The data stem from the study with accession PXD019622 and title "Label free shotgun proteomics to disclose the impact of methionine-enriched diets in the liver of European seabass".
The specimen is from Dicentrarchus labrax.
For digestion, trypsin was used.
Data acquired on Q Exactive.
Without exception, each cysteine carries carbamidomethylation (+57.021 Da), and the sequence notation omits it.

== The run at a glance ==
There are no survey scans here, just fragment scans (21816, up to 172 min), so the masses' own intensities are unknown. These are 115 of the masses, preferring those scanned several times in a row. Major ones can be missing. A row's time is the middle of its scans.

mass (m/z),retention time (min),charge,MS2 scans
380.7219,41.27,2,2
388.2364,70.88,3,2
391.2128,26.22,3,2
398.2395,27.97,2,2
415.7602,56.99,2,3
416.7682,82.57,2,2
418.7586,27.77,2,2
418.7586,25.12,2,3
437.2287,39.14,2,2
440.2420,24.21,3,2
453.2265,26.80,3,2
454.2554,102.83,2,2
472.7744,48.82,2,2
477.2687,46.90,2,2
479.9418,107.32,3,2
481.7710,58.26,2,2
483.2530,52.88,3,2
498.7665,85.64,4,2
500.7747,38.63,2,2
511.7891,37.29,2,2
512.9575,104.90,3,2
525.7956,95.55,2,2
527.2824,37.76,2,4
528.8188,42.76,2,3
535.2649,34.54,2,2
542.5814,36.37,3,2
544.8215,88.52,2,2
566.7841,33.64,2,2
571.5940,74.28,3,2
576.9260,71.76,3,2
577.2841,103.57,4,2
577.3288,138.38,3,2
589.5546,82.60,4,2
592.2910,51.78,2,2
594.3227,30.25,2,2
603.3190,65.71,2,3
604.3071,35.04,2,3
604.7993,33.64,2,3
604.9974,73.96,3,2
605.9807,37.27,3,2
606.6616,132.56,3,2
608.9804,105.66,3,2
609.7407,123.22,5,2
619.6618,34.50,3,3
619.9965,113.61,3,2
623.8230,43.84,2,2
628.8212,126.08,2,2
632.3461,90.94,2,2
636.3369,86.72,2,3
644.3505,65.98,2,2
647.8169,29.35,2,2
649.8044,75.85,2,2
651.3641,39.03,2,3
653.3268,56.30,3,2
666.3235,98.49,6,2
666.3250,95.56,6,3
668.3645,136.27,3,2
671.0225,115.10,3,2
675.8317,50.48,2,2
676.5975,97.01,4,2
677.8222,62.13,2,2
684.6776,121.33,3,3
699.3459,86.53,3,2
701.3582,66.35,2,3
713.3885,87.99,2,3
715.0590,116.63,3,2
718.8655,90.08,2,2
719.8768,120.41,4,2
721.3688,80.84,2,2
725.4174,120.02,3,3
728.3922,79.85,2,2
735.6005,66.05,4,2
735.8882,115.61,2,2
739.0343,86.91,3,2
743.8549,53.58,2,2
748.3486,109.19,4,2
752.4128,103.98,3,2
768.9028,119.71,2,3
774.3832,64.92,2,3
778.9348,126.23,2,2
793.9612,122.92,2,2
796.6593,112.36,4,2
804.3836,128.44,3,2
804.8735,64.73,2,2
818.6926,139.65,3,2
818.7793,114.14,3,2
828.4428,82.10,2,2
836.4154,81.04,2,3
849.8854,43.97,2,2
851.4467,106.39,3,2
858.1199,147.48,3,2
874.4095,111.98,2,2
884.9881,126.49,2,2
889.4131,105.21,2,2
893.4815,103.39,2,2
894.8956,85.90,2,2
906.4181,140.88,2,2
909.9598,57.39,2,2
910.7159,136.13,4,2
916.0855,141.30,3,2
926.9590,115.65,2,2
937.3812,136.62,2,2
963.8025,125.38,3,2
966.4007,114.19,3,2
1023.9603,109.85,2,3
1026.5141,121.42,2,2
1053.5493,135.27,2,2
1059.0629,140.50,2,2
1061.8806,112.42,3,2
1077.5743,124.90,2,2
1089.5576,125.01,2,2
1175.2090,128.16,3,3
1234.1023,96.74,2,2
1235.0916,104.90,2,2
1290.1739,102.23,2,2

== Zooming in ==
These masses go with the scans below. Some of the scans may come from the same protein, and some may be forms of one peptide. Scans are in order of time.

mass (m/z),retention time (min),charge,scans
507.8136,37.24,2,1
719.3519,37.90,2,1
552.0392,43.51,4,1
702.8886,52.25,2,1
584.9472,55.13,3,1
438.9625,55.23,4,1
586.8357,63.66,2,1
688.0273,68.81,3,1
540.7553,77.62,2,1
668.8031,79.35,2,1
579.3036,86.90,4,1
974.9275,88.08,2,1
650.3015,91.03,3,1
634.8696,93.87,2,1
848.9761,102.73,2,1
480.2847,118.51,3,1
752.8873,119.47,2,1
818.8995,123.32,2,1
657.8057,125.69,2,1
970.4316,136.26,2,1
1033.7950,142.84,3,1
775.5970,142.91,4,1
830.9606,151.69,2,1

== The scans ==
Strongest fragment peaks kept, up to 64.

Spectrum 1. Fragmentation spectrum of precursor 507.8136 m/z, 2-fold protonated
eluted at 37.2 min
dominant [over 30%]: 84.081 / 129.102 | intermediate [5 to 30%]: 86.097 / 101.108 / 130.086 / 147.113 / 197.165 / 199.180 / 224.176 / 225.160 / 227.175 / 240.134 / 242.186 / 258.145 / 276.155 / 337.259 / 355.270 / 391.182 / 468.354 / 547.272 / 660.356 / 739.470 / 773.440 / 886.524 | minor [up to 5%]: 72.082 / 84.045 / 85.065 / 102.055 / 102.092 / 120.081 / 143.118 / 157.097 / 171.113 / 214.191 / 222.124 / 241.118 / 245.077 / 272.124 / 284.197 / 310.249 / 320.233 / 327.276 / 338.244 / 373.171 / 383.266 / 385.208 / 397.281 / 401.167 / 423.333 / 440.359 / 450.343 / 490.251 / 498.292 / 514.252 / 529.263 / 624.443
Plausible peptides:
  KLLIGVDEK (99%)
From: ATP-citrate synthase (A0A8C4HXR0)
Ions assigned: 72.08: imm V, 84.05: imm E-H2O, 84.08: imm K-NH3, 86.10: imm L/I, 101.11: a1, 102.06: imm E, 129.10: y1-H2O, 130.09: y1-NH3, 143.12: IG-CO internal, 147.11: y1, 157.10: GV internal, 171.11: IG internal, 199.18: LL-CO internal, 214.19: a2, 224.18: b2-H2O, 225.16: b2-NH3, 227.18: LL internal, 242.19: b2, 245.08: DE internal, 258.15: y2-H2O, 272.12: GVD internal, 276.16: y2, 284.20: LIG internal, 327.28: a3, 337.26: b3-H2O, 338.24: b3-NH3, 355.27: b3, 373.17: y3-H2O, 383.27: LIGV internal, 385.21: IGVD internal, 391.18: y3, 397.28: LLIG internal, 401.17: GVDE internal, 440.36: a4, 450.34: b4-H2O, 468.35: b4, 490.25: y4, 529.26: y5-H2O, 547.27: y5, 624.44: b6, 660.36: y6, 739.47: b7, 773.44: y7, 886.52: y8

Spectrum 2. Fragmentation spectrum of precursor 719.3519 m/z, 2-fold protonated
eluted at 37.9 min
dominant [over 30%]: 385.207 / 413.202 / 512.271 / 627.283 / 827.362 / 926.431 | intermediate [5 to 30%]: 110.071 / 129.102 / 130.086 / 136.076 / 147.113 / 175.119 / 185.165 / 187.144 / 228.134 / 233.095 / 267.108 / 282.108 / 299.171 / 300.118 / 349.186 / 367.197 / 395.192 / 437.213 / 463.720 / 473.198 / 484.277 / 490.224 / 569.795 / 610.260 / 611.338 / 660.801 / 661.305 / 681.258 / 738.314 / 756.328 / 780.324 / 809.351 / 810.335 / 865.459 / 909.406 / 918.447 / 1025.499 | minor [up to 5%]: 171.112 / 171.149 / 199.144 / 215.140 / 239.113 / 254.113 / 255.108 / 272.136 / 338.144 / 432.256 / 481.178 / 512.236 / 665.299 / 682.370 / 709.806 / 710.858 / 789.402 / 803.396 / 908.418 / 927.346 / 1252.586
Plausible peptides: unassigned

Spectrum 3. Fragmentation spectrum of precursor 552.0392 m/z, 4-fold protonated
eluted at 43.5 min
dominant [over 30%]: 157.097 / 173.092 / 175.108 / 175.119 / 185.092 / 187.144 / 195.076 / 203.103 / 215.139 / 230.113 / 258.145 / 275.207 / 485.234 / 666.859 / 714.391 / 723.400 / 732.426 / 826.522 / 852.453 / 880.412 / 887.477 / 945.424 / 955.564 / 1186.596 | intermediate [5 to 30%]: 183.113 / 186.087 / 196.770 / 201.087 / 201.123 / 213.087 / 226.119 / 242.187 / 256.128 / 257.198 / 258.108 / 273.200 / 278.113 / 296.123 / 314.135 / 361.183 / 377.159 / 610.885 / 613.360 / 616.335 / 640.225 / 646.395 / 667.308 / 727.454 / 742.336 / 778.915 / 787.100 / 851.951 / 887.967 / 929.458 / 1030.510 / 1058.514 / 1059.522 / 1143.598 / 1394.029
Plausible peptides:
  TQTTAEQITDRDLSEQIKK (90%)
From: Heme oxygenase (LOC127354161, A1YVV0)
Ions assigned: 213.09: b2-NH3, 230.11: b2, 257.20: y2-H2O, 275.21: y2, 314.14: b3-NH3, 485.23: b5-H2O, 616.34: y10++, 666.86: y11++, 714.39: y12-H2O++, 723.40: y12++, 732.43: y6, 742.34: b7-H2O, 778.92: y13-NH3++, 851.95: y14++, 852.45: y14++ 13C, 887.48: y15++

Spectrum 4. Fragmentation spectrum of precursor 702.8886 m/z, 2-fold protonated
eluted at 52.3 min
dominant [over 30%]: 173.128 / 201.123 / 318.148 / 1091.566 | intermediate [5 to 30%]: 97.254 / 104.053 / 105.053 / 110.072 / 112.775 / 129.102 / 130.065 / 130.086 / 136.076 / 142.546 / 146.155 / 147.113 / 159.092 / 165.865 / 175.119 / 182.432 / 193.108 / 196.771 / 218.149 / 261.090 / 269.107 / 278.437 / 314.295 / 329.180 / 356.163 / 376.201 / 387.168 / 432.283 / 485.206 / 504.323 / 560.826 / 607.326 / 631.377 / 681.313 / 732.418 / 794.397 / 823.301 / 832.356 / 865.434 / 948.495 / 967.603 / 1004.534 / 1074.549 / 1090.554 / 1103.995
Plausible peptides:
  SIISGTNTQALTAK (99%)
From: Rho GTPase-activating protein 17 (arhgap17a, A0A8C4GPL9)
Ions assigned: 129.10: y1-H2O, 130.09: y1-NH3, 147.11: y1, 173.13: a2, 201.12: b2, 218.15: y2, 432.28: y4, 631.38: y6, 732.42: y7, 1004.53: y10, 1074.55: y11-NH3, 1091.57: y11

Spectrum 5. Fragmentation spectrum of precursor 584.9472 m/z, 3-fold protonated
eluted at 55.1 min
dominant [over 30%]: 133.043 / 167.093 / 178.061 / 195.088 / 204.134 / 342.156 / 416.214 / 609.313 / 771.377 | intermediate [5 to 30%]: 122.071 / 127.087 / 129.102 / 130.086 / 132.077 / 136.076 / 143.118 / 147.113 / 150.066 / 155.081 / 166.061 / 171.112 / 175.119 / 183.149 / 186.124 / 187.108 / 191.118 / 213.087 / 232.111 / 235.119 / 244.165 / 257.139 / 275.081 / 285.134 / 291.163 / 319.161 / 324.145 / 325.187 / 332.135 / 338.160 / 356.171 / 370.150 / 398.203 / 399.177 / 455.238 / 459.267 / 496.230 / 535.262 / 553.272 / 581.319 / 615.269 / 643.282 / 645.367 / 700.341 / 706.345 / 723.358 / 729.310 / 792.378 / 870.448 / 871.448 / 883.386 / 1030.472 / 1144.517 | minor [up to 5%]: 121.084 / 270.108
Plausible peptides:
  GHFGPINCVAFHPDGK (99%)
From: Serine-threonine kinase receptor-associated protein (A0A8C4NTU9)
Ions assigned: 127.09: GP-CO internal, 129.10: y1-H2O, 130.09: y1-NH3, 133.04: imm C(cam), 143.12: VA-CO internal, 147.11: y1, 155.08: GP internal, 167.09: a2, 171.11: VA internal, 186.12: y2-H2O, 187.11: y2-NH3, 195.09: b2, 204.13: y2, 213.09: PD internal, 235.12: HP internal, 257.14: HF-CO internal, 270.11: PDG internal, 275.08: NC internal, 285.13: HF internal, 319.16: y3, 324.15: b3-H2O, 325.19: PIN internal, 342.16: b3, 356.17: AFH internal, 398.20: y4-H2O, 399.18: b4, 416.21: y4, 455.24: VAFH internal, 496.23: b5, 535.26: y5-H2O, 553.27: y5, 581.32: a6, 609.31: b6, 700.34: y6, 706.35: y13++, 723.36: b7, 771.38: y7, 870.45: y8, 871.45: y8 13C, 883.39: b8, 1030.47: y9, 1144.52: y10

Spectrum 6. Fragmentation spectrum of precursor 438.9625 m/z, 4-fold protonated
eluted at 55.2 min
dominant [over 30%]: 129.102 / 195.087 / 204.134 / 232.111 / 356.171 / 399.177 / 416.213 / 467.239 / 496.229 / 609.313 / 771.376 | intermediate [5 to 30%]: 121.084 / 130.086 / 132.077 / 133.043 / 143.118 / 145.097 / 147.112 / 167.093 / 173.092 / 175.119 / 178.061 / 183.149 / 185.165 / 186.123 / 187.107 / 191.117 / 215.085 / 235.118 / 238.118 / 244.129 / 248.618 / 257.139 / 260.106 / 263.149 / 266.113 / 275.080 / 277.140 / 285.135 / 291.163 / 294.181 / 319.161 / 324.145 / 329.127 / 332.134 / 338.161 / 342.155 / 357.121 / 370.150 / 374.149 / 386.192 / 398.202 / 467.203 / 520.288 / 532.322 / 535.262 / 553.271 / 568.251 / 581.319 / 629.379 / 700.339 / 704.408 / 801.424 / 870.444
Same neutral mass as scan 5, in a different charge state and at about the same time. The peaks in common include that scan's y1, y2, y3, y4, y5, y6, y7 and y8.
Plausible peptides:
  GHFGPINCVAFHPDGK (99%)
From: Serine-threonine kinase receptor-associated protein (A0A8C4NTU9)
Ions assigned: 129.10: y1-H2O, 130.09: y1-NH3, 133.04: imm C(cam), 147.11: y1, 167.09: a2, 186.12: y2-H2O, 187.11: y2-NH3, 195.09: b2, 204.13: y2, 232.11: CV-CO internal, 235.12: HP internal, 248.62: b5++, 257.14: HF-CO internal, 260.11: CV internal, 275.08: NC internal, 277.14: y5++, 285.14: HF internal, 319.16: y3, 324.15: b3-H2O, 342.16: b3, 356.17: AFH internal, 374.15: NCV internal, 386.19: y7++, 398.20: y4-H2O, 399.18: b4, 416.21: y4, 496.23: b5, 535.26: y5-H2O, 553.27: y5, 581.32: a6, 609.31: b6, 700.34: y6, 771.38: y7, 870.44: y8

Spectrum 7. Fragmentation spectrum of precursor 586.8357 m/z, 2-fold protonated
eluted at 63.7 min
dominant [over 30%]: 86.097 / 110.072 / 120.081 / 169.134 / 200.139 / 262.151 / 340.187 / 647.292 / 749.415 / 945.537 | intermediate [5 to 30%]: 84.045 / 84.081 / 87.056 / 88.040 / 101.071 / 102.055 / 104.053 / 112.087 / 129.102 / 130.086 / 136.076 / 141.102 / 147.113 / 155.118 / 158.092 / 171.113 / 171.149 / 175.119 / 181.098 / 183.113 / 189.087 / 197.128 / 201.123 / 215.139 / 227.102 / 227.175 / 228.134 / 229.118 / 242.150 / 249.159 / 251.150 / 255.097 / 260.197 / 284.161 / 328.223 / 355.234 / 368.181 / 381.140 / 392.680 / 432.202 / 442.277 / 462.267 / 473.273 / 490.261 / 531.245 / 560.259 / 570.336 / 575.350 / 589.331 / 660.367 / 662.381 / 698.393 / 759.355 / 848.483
Plausible peptides:
  NLPVSSLTVSR (99%)
From: Small ribosomal subunit protein mS27 (mrps27, A0A8C4HDN3)
Ions assigned: 86.10: imm L/I, 87.06: a1, 112.09: imm R-NH3, 158.09: y1-NH3, 175.12: y1, 200.14: a2, 228.13: b2, 262.15: y2, 284.16: PVS internal, 462.27: y4, 473.27: y9++, 575.35: y5, 662.38: y6, 749.42: y7, 848.48: y8, 945.54: y9

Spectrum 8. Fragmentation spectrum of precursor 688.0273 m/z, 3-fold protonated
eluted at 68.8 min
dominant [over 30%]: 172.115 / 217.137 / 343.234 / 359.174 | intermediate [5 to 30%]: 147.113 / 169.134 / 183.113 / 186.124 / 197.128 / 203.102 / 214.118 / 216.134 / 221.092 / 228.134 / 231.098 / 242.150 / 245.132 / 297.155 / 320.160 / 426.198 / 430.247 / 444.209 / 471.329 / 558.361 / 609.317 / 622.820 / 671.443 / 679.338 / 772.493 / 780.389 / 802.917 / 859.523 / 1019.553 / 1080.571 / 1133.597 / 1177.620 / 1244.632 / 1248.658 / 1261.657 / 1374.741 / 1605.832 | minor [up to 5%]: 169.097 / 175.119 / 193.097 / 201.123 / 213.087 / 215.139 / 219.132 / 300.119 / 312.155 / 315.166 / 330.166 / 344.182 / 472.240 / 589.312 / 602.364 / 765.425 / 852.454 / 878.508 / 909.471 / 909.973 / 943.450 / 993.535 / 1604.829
Plausible peptides:
  MLNVTEIQNCSTLSKPVK (99%)
From: Heme oxygenase (LOC127354161, A1YVV0)
Ions assigned: 147.11: y1, 169.13: PV-CO internal, 183.11: VT-H2O internal, 186.12: NV-CO internal, 197.13: PV internal, 201.12: VT internal, 203.10: TE-CO internal, 213.09: TE-H2O internal, 214.12: NV internal, 215.14: TL internal, 216.13: SK internal, 217.14: a2, 228.13: LN internal, 231.10: TE internal, 242.15: IQ internal, 245.13: b2, 297.16: NVT-H2O internal, 312.16: VTE-H2O internal, 315.17: NVT internal, 330.17: VTE internal, 343.23: y3, 344.18: TEI internal, 359.17: b3, 444.21: NVTE internal, 471.33: y4, 472.24: TEIQ internal, 558.36: y5, 622.82: y11-NH3++, 671.44: y6, 772.49: y7, 802.92: y14++, 852.45: y15++, 859.52: y8, 909.47: y16++, 909.97: y16++ 13C, 1019.55: y9, 1133.60: y10, 1244.63: y11-NH3, 1261.66: y11, 1374.74: y12, 1604.83: y14, 1605.83: y14 13C

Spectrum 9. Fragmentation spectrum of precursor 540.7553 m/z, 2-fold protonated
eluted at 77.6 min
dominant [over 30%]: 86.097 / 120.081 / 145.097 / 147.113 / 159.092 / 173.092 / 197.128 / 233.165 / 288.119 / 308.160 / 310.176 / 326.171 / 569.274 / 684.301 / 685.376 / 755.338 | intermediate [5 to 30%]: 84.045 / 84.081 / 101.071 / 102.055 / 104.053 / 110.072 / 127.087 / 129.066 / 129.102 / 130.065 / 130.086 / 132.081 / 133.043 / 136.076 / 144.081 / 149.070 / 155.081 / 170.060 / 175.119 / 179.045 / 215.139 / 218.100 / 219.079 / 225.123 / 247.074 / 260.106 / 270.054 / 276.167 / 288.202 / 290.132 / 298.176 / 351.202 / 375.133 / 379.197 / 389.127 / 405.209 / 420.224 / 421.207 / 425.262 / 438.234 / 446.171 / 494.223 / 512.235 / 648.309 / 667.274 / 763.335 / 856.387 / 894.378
Plausible peptides:
  (-17.03)-QITADMQYK (99%)
From: ADP/ATP translocase (si:dkey-251i10.1, A0A8P4FVG4)
Ions assigned: 84.05: a1, 84.08: imm K-NH3, 86.10: imm L/I, 101.07: imm Q, 104.05: imm M, 129.10: y1-H2O, 130.09: y1-NH3, 136.08: imm Y, 145.10: TA-CO internal, 147.11: y1, 155.08: TA-H2O internal, 173.09: TA internal, 197.13: a2, 215.14: IT internal, 219.08: DM-CO internal, 225.12: b2, 247.07: DM internal, 260.11: MQ internal, 288.12: TAD internal, 298.18: a3, 308.16: b3-H2O, 310.18: y2, 326.17: b3, 375.13: DMQ internal, 379.20: b4-H2O, 420.22: y3-H2O, 421.21: y3-NH3, 438.23: y3, 446.17: ADMQ internal, 494.22: b5-H2O, 512.24: b5, 569.27: y4, 667.27: y5-NH3, 684.30: y5, 755.34: y6, 856.39: y7
Likely interfering peptide: WMDGWETR [z=2] - 175.12: y1, 276.17: y2, 405.21: y3, 648.31: y5, 763.34: y6, 894.38: y7

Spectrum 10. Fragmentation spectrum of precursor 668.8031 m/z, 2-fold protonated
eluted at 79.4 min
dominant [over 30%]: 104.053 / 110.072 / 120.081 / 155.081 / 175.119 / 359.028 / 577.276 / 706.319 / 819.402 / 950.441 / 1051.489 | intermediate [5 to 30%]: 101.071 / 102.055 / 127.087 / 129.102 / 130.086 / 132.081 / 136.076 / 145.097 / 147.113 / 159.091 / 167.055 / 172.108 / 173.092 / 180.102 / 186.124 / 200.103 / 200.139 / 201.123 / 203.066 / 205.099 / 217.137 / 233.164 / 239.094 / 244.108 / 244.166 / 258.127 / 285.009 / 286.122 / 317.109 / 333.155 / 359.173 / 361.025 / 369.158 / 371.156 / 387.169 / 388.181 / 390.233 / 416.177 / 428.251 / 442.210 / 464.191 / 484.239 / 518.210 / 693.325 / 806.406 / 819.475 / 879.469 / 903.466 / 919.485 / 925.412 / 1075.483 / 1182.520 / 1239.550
Plausible peptides:
  PGMTMIEICER (90%)
From: Methionine aminopeptidase 2 (METAP2, A0A8C4IL19)
Ions assigned: 102.06: imm E, 104.05: imm M, 127.09: a2, 155.08: b2, 175.12: y1, 258.13: a3, 286.12: b3, 359.17: a4, 369.16: b4-H2O, 387.17: b4, 464.19: y3, 518.21: b5, 577.28: y4, 706.32: y5, 819.40: y6, 950.44: y7, 1051.49: y8, 1182.52: y9, 1239.55: y10

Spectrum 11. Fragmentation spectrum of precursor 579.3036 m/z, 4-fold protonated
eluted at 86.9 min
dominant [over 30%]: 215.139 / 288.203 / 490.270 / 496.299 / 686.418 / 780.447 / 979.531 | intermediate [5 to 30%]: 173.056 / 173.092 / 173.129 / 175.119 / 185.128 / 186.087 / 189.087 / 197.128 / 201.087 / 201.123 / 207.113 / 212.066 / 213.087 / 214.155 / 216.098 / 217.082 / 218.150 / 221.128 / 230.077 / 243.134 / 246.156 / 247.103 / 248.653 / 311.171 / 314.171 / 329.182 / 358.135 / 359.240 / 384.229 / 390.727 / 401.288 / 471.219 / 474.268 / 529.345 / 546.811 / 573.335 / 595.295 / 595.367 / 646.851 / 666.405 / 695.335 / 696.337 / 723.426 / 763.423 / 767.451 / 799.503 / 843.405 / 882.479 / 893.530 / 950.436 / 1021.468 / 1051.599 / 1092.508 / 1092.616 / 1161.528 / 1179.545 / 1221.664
Plausible peptides:
  LESFEDRPFAAASIGQVHLAR (99%)
From: Atypical kinase COQ8A, mitochondrial (coq8aa, A0A8C4E9I2)
Ions assigned: 175.12: y1, 215.14: a2, 243.13: b2, 246.16: y2, 248.65: y4++, 329.18: ASIG internal, 359.24: y3, 390.73: y7++, 496.30: y4, 595.37: y5, 723.43: y6, 763.42: y7-NH3, 780.45: y7, 893.53: y8, 1051.60: y10

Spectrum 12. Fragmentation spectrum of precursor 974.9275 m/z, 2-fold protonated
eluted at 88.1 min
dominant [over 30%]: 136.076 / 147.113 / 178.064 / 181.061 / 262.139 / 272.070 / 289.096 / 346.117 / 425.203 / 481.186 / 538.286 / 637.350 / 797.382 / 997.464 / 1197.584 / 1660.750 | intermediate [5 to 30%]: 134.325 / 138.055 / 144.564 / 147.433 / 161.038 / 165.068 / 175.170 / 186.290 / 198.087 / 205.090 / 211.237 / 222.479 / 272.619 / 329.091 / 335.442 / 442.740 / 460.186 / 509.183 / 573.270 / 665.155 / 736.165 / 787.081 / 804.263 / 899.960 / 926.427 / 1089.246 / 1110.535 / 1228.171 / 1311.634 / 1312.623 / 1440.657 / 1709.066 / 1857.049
Plausible peptides:
  CQGYENSLAECVIYDK (99%)
From: trypsin (cfi, A0A8C4H1E1)
Ions assigned: 136.08: imm Y, 147.11: y1, 262.14: y2, 272.07: b2-NH3, 289.10: b2, 329.09: b3-NH3, 346.12: b3, 425.20: y3, 460.19: AECV internal, 481.19: a4, 509.18: b4, 538.29: y4, 637.35: y5, 797.38: y6, 926.43: y7, 997.46: y8, 1197.58: y10, 1311.63: y11, 1440.66: y12, 1660.75: y14

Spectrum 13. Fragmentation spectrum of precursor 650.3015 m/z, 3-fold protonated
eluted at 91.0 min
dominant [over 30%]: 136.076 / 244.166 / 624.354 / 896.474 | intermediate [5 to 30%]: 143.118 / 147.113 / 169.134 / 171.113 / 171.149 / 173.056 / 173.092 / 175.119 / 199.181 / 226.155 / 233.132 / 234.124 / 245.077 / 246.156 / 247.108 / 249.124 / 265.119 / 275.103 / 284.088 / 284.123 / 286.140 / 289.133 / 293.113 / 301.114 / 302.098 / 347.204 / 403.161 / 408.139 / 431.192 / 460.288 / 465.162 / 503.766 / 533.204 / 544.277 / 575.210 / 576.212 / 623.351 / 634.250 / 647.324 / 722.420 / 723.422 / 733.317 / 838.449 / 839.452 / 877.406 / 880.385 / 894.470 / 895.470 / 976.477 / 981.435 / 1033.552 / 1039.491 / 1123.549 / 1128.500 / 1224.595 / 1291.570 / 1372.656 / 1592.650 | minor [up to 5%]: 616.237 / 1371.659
Plausible peptides:
  IGDEYFTFVTECKDPK (90%)
From: T-complex protein 1 subunit gamma (cct3, A0A8P4GF24)
Ions assigned: 136.08: imm Y, 143.12: a2, 147.11: y1, 171.11: b2, 226.16: y2-H2O, 244.17: y2, 284.09: GDE-H2O internal, 286.14: b3, 302.10: GDE internal, 408.14: DEY internal, 465.16: GDEY internal, 533.20: ECKD internal, 647.32: y5, 877.41: y7, 976.48: y8, 1123.55: y9, 1224.60: y10, 1371.66: y11, 1372.66: y11 13C

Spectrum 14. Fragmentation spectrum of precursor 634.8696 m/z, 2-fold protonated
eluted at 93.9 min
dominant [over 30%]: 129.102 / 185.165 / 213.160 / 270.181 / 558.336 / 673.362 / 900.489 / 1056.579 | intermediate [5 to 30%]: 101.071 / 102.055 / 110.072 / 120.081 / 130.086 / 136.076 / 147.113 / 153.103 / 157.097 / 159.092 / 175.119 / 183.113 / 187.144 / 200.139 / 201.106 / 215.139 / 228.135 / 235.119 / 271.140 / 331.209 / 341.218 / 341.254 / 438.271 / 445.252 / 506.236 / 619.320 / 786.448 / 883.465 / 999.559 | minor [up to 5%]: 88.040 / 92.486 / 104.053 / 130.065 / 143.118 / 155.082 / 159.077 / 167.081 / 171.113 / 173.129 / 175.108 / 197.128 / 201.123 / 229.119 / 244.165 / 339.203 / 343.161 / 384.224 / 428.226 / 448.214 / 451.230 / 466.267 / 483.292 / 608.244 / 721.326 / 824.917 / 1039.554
Plausible peptides:
  LVGVNLDLNGVR (99%)
From: ATP-citrate synthase (A0A8C4HXR0)
Ions assigned: 88.04: imm D, 129.10: VG-CO internal, 157.10: VG internal, 175.12: y1, 185.17: a2, 200.14: NL-CO internal, 201.12: LD-CO internal, 213.16: b2, 228.14: NL internal, 229.12: LD internal, 270.18: b3, 271.14: GVN internal, 331.21: y3, 343.16: NLD internal, 384.22: GVNL internal, 428.23: y4-NH3, 445.25: y4, 466.27: b5-NH3, 483.29: b5, 558.34: y5, 673.36: y6, 786.45: y7, 883.47: y8-NH3, 900.49: y8, 999.56: y9, 1039.55: y10-NH3, 1056.58: y10

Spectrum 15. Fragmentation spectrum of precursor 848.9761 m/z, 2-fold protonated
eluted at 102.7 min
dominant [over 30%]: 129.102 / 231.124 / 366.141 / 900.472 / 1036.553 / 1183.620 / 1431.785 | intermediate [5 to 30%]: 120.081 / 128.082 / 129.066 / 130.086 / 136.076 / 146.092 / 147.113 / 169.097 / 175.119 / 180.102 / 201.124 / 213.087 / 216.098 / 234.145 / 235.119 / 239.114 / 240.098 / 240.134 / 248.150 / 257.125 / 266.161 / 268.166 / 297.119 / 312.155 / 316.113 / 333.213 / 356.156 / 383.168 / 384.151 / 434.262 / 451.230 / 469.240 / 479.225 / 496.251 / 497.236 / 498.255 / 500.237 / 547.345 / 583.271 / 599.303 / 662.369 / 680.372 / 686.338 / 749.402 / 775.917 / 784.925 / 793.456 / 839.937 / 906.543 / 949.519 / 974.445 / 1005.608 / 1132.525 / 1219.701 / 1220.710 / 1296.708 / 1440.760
Plausible peptides:
  KHPDVDVLISFASLR (99%)
From: ATP-citrate synthase (A0A8C4HXR0)
Ions assigned: 120.08: imm F, 175.12: y1, 248.15: b2-H2O, 266.16: b2, 312.16: PDV internal, 680.37: y6, 775.92: y14-H2O++, 784.93: y14++, 793.46: y7, 906.54: y8, 1005.61: y9, 1219.70: y11, 1220.71: y11 13C, 1431.79: y13

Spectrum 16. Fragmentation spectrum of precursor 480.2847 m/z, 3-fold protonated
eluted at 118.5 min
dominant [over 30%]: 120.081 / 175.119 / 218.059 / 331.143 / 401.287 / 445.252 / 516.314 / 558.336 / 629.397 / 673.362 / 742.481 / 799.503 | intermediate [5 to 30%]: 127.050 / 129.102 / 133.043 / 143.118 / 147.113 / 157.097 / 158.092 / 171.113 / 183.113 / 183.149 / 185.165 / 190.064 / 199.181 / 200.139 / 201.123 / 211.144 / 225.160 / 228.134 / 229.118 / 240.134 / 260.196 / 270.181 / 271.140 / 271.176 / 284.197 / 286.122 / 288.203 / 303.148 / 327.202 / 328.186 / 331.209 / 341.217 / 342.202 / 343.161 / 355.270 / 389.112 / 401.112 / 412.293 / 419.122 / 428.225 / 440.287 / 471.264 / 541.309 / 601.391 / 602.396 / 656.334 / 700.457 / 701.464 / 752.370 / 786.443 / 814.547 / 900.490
Compared with scan 14, this peptide measures about 170.11 Da heavier. Shared peaks include scan 14's y1, y3, y4, y5, y6, y7 and y8. Shifted by that mass: scan 14's b3 to 440.29 (b5 here).
Plausible peptides:
  LGLVGVNLDLNGVR (99%)
From: ATP-citrate synthase (A0A8C4HXR0)
Ions assigned: 143.12: a2, 158.09: y1-NH3, 171.11: b2, 175.12: y1, 270.18: GLV internal, 271.14: GVN internal, 284.20: b3, 327.20: VNL internal, 331.21: y3, 342.20: LDL internal, 343.16: NLD internal, 412.29: a5, 428.23: y4-NH3, 440.29: b5, 445.25: y4, 541.31: y5-NH3, 558.34: y5, 656.33: y6-NH3, 673.36: y6, 786.44: y7, 900.49: y8
Likely interfering peptide: CGILDILR [z=2] - 218.06: b2, 288.20: y2, 331.14: b3, 401.29: y3, 516.31: y4, 629.40: y5, 742.48: y6, 799.50: y7

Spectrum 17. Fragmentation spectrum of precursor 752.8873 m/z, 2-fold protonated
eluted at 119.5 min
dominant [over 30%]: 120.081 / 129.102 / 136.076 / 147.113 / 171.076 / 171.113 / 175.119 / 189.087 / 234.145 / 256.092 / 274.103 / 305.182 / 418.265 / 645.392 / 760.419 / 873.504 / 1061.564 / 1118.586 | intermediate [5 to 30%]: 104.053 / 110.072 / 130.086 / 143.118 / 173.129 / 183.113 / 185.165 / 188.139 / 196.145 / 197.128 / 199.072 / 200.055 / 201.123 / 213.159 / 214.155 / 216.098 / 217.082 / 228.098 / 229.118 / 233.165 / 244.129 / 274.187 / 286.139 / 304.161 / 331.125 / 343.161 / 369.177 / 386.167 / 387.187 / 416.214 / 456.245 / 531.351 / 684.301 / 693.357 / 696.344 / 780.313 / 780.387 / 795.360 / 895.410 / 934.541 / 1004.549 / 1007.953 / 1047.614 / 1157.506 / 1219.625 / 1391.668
Plausible peptides:
  IGN(+0.98)TGGMLDNILASK (99%)
From: ATP-citrate synthase (A0A8C4HXR0)
Ions assigned: 104.05: imm M, 129.10: y1-H2O, 130.09: y1-NH3, 143.12: a2, 147.11: y1, 171.11: b2, 189.09: N(+0.98)T-CO internal, 199.07: N(+0.98)T-H2O internal, 201.12: LD-CO internal, 216.10: TGG internal, 217.08: N(+0.98)T internal, 229.12: LD internal, 234.15: y2, 256.09: GN(+0.98)T-H2O internal, 274.10: GN(+0.98)T internal, 286.14: b3, 305.18: y3, 331.13: GN(+0.98)TG internal, 343.16: LDN internal, 369.18: b4-H2O, 387.19: b4, 418.27: y4, 456.25: LDNI internal, 531.35: y5, 645.39: y6, 696.34: y14++, 760.42: y7, 873.50: y8, 1004.55: y9, 1061.56: y10, 1118.59: y11, 1219.63: y12

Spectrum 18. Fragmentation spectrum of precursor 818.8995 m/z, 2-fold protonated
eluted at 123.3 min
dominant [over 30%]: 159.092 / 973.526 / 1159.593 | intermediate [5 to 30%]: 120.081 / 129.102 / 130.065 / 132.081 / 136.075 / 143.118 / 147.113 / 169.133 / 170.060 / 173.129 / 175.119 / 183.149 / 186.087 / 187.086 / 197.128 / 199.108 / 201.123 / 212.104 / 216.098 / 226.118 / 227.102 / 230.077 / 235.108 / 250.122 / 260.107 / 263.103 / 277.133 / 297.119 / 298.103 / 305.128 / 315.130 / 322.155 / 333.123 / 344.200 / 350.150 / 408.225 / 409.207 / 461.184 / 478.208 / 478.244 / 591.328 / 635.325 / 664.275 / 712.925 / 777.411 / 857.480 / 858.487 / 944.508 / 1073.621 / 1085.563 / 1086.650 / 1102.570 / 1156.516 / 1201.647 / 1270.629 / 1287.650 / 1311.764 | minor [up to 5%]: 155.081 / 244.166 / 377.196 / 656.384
Plausible peptides:
  WYQGEPVWLTAMR (99%)
From: Ectonucleotide pyrophosphatase/phosphodiesterase 1 (enpp1, A0A8C4GI86)
Ions assigned: 136.08: imm Y, 159.09: imm W, 169.13: PV-CO internal, 175.12: y1, 186.09: QG internal, 197.13: PV internal, 199.11: EP-CO internal, 227.10: EP internal, 297.12: QGE-H2O internal, 315.13: QGE internal, 322.16: a2, 350.15: b2, 377.20: y3, 461.18: b3-NH3, 478.21: b3, 478.24: y4, 591.33: y5, 635.33: y11-H2O++, 664.28: b5, 777.41: y6, 973.53: y8, 1102.57: y9, 1159.59: y10, 1270.63: y11-NH3, 1287.65: y11

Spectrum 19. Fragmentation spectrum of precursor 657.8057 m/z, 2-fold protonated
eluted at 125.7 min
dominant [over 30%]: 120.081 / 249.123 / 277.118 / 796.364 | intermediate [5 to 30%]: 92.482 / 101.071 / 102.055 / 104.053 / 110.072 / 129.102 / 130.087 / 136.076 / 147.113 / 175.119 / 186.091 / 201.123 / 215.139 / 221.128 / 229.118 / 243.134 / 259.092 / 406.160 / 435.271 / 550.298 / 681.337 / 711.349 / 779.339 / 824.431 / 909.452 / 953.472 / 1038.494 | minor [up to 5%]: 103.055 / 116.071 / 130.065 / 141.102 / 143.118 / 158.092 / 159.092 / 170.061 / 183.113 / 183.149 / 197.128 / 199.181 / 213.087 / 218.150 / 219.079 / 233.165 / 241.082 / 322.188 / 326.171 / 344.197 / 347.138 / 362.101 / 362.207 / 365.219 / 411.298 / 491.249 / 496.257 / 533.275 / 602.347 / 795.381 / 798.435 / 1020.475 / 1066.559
Plausible peptides:
  FEESNWSLFR (90%)
From: Protein kinase domain-containing protein (LOC127370456, A0A8C4DFK2)
Ions assigned: 102.06: imm E, 120.08: imm F, 158.09: y1-NH3, 159.09: imm W, 175.12: y1, 183.11: SL-H2O internal, 201.12: SL internal, 241.08: EE-H2O internal, 249.12: a2, 259.09: EE internal, 277.12: b2, 322.19: y2, 406.16: b3, 435.27: y3, 909.45: y7, 1038.49: y8

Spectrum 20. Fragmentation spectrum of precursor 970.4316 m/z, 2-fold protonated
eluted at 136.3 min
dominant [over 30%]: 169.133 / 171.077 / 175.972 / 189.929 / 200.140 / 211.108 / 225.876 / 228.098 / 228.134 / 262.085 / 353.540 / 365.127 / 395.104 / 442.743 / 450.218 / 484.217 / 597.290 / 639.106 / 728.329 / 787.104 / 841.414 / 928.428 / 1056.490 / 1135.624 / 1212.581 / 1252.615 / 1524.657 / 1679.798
Plausible peptides:
  TCGFDFSGNIIMFSTDK (90%)
From: Serine-threonine kinase receptor-associated protein (A0A8C4NTU9)
Ions assigned: 262.09: b2, 365.13: CGF internal, 450.22: y4, 597.29: y5, 728.33: y6, 841.41: y7, 1212.58: y11

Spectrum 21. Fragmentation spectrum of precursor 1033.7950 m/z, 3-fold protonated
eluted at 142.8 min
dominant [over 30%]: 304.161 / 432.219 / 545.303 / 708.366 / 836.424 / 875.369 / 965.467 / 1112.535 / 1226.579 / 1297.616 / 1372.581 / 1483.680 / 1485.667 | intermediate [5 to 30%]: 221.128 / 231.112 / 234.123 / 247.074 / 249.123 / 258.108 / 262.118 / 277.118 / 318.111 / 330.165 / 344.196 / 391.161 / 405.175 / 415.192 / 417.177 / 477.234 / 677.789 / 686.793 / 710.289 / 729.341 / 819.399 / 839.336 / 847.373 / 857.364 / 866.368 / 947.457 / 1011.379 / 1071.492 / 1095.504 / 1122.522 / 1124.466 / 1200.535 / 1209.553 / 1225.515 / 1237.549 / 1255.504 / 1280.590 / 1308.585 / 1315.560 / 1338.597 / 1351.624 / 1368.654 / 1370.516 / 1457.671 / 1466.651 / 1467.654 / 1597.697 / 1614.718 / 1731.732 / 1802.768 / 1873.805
Plausible peptides:
  FTLDCTHPVEDGIMDAANFEQYLQER (99%)
From: a variant or close relative of Large ribosomal subunit protein eL22 (LOC127377832, A0A8C4I360)
Ions assigned: 221.13: a2, 231.11: b2-H2O, 234.12: NF-CO internal, 247.07: MD internal, 249.12: b2, 258.11: EQ internal, 262.12: NF internal, 277.12: FE internal, 304.16: y2, 318.11: MDA internal, 330.17: TLD internal, 344.20: b3-H2O, 391.16: NFE internal, 405.18: FEQ internal, 415.19: y3-NH3, 417.18: DGIM internal, 432.22: y3, 477.23: b4, 545.30: y4, 677.79: b12-H2O++, 686.79: b12++, 708.37: y5, 819.40: y6-NH3, 836.42: y6, 847.37: a7, 857.36: b7-H2O, 866.37: b15++, 875.37: b7, 947.46: y7-H2O, 965.47: y7, 1071.49: b9, 1095.50: y8-NH3, 1112.54: y8, 1200.54: b10, 1209.55: y9-NH3, 1226.58: y9, 1280.59: y10-NH3, 1297.62: y10, 1315.56: b11, 1351.62: y11-NH3, 1368.65: y11, 1372.58: b12, 1457.67: a13, 1466.65: y12-NH3, 1467.65: b13-H2O, 1483.68: y12, 1485.67: b13, 1597.70: y13-NH3, 1614.72: y13, 1731.73: b15, 1802.77: b16, 1873.81: b17

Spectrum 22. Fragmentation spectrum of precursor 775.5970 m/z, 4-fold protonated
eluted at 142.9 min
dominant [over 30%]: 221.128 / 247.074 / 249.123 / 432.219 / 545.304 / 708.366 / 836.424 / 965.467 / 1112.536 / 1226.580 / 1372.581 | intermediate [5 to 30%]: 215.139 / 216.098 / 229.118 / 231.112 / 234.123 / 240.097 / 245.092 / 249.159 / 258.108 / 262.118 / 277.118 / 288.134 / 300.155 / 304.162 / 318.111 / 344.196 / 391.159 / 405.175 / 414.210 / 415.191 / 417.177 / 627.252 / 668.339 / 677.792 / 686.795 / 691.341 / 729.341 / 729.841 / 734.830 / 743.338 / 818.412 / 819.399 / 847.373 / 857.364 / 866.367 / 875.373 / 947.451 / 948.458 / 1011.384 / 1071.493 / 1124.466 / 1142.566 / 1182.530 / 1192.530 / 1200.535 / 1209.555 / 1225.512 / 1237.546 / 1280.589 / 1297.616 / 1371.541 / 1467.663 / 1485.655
The same neutral mass as scan 21, at another charge and at about the same time. Shared peaks include scan 21's y3, y4, y5, y6, y7, y8, y9 and y10.
Plausible peptides:
  FTLDCTHPVEDGIMDAANFEQYLQER (90%)
From: a variant or close relative of Large ribosomal subunit protein eL22 (LOC127377832, A0A8C4I360)
Ions assigned: 215.14: TL internal, 221.13: a2, 229.12: LD internal, 231.11: b2-H2O, 234.12: NF-CO internal, 240.10: EQ-H2O internal, 247.07: MD internal, 249.12: b2, 258.11: EQ internal, 262.12: NF internal, 277.12: FE internal, 304.16: y2, 318.11: MDA internal, 344.20: b3-H2O, 391.16: NFE internal, 405.18: FEQ internal, 414.21: y3-H2O, 415.19: y3-NH3, 417.18: DGIM internal, 432.22: y3, 545.30: y4, 677.79: b12-H2O++, 686.80: b12++, 691.34: y5-NH3, 708.37: y5, 743.34: b13++, 818.41: y6-H2O, 819.40: y6-NH3, 836.42: y6, 847.37: a7, 857.36: b7-H2O, 866.37: b15++, 875.37: b7, 947.45: y7-H2O, 948.46: y7-H2O 13C, 965.47: y7, 1071.49: b9, 1112.54: y8, 1182.53: b10-H2O, 1200.54: b10, 1209.56: y9-NH3, 1226.58: y9, 1280.59: y10-NH3, 1297.62: y10, 1372.58: b12, 1467.66: b13-H2O, 1485.66: b13

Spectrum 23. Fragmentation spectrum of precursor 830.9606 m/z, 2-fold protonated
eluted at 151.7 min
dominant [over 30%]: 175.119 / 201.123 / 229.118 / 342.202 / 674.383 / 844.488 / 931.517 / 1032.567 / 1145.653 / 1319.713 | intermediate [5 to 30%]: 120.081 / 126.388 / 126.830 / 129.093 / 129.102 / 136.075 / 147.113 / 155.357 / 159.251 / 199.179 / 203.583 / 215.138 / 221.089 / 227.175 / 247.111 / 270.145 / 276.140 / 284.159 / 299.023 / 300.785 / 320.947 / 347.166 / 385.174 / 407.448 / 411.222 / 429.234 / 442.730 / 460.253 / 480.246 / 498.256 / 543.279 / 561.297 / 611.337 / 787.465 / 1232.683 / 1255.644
Plausible peptides:
  DLISSLTSGLLTIGDR (99%)
From: ATP-citrate synthase (A0A8C4HXR0)
Ions assigned: 175.12: y1, 199.18: LI-CO internal, 201.12: a2, 215.14: LT internal, 227.18: LI internal, 229.12: b2, 342.20: b3, 347.17: y3, 411.22: b4-H2O, 429.23: b4, 460.25: y4, 498.26: b5-H2O, 561.30: y5, 611.34: b6-H2O, 674.38: y6, 787.47: y7, 844.49: y8, 931.52: y9, 1032.57: y10, 1145.65: y11, 1232.68: y12, 1319.71: y13

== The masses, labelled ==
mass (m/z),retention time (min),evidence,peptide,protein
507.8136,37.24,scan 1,KLLIGVDEK,ATP-citrate synthase (A0A8C4HXR0)
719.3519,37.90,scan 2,not assigned,-
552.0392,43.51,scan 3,TQTTAEQITDRDLSEQIKK,Heme oxygenase (A1YVV0)
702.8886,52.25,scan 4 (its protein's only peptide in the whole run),SIISGTNTQALTAK,arhgap17a (rests on one peptide)
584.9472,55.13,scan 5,GHFGPINCVAFHPDGK,Serine-threonine kinase receptor-associated protein (A0A8C4NTU9)
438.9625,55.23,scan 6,GHFGPINCVAFHPDGK,Serine-threonine kinase receptor-associated protein (A0A8C4NTU9)
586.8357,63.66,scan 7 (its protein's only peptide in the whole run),NLPVSSLTVSR,mrps27 (rests on one peptide)
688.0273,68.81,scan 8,MLNVTEIQNCSTLSKPVK,Heme oxygenase (A1YVV0)
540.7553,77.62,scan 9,(-17.03)-QITADMQYK,si:dkey-251i10.1
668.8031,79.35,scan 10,PGMTMIEICER,METAP2
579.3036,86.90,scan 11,LESFEDRPFAAASIGQVHLAR,coq8aa
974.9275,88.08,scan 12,CQGYENSLAECVIYDK,cfi
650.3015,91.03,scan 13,IGDEYFTFVTECKDPK,cct3
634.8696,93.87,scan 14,LVGVNLDLNGVR,ATP-citrate synthase (A0A8C4HXR0)
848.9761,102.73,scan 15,KHPDVDVLISFASLR,ATP-citrate synthase (A0A8C4HXR0)
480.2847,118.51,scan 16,LGLVGVNLDLNGVR,ATP-citrate synthase (A0A8C4HXR0)
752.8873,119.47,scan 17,IGN(+0.98)TGGMLDNILASK,ATP-citrate synthase (A0A8C4HXR0)
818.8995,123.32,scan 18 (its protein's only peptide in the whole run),WYQGEPVWLTAMR,enpp1 (rests on one peptide)
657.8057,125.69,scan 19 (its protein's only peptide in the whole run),FEESNWSLFR,Protein kinase domain-containing protein (A0A8C4DFK2) (rests on one peptide)
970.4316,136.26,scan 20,TCGFDFSGNIIMFSTDK,Serine-threonine kinase receptor-associated protein (A0A8C4NTU9)
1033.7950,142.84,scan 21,FTLDCTHPVEDGIMDAANFEQYLQER,a variant or close relative of Large ribosomal subunit protein eL22 (A0A8C4I360)
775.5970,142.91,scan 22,FTLDCTHPVEDGIMDAANFEQYLQER,a variant or close relative of Large ribosomal subunit protein eL22 (A0A8C4I360)
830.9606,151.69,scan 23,DLISSLTSGLLTIGDR,ATP-citrate synthase (A0A8C4HXR0)

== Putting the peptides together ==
- Scans 1, 14, 15, 16, 17 and 23: 6 peptides of ATP-citrate synthase (A0A8C4HXR0). These scans cover residues 69-82, 151-159, 579-593, 653-667 and 936-951 of its 1118 residues.
- Scans 3 and 8: 2 peptides of Heme oxygenase (LOC127354161, A1YVV0). These scans cover residues 7-25 and 225-242 of its 277 residues.
- Scans 5, 6 and 20: 2 peptides of Serine-threonine kinase receptor-associated protein (A0A8C4NTU9). These scans cover residues 37-53 and 222-237 of its 264 residues.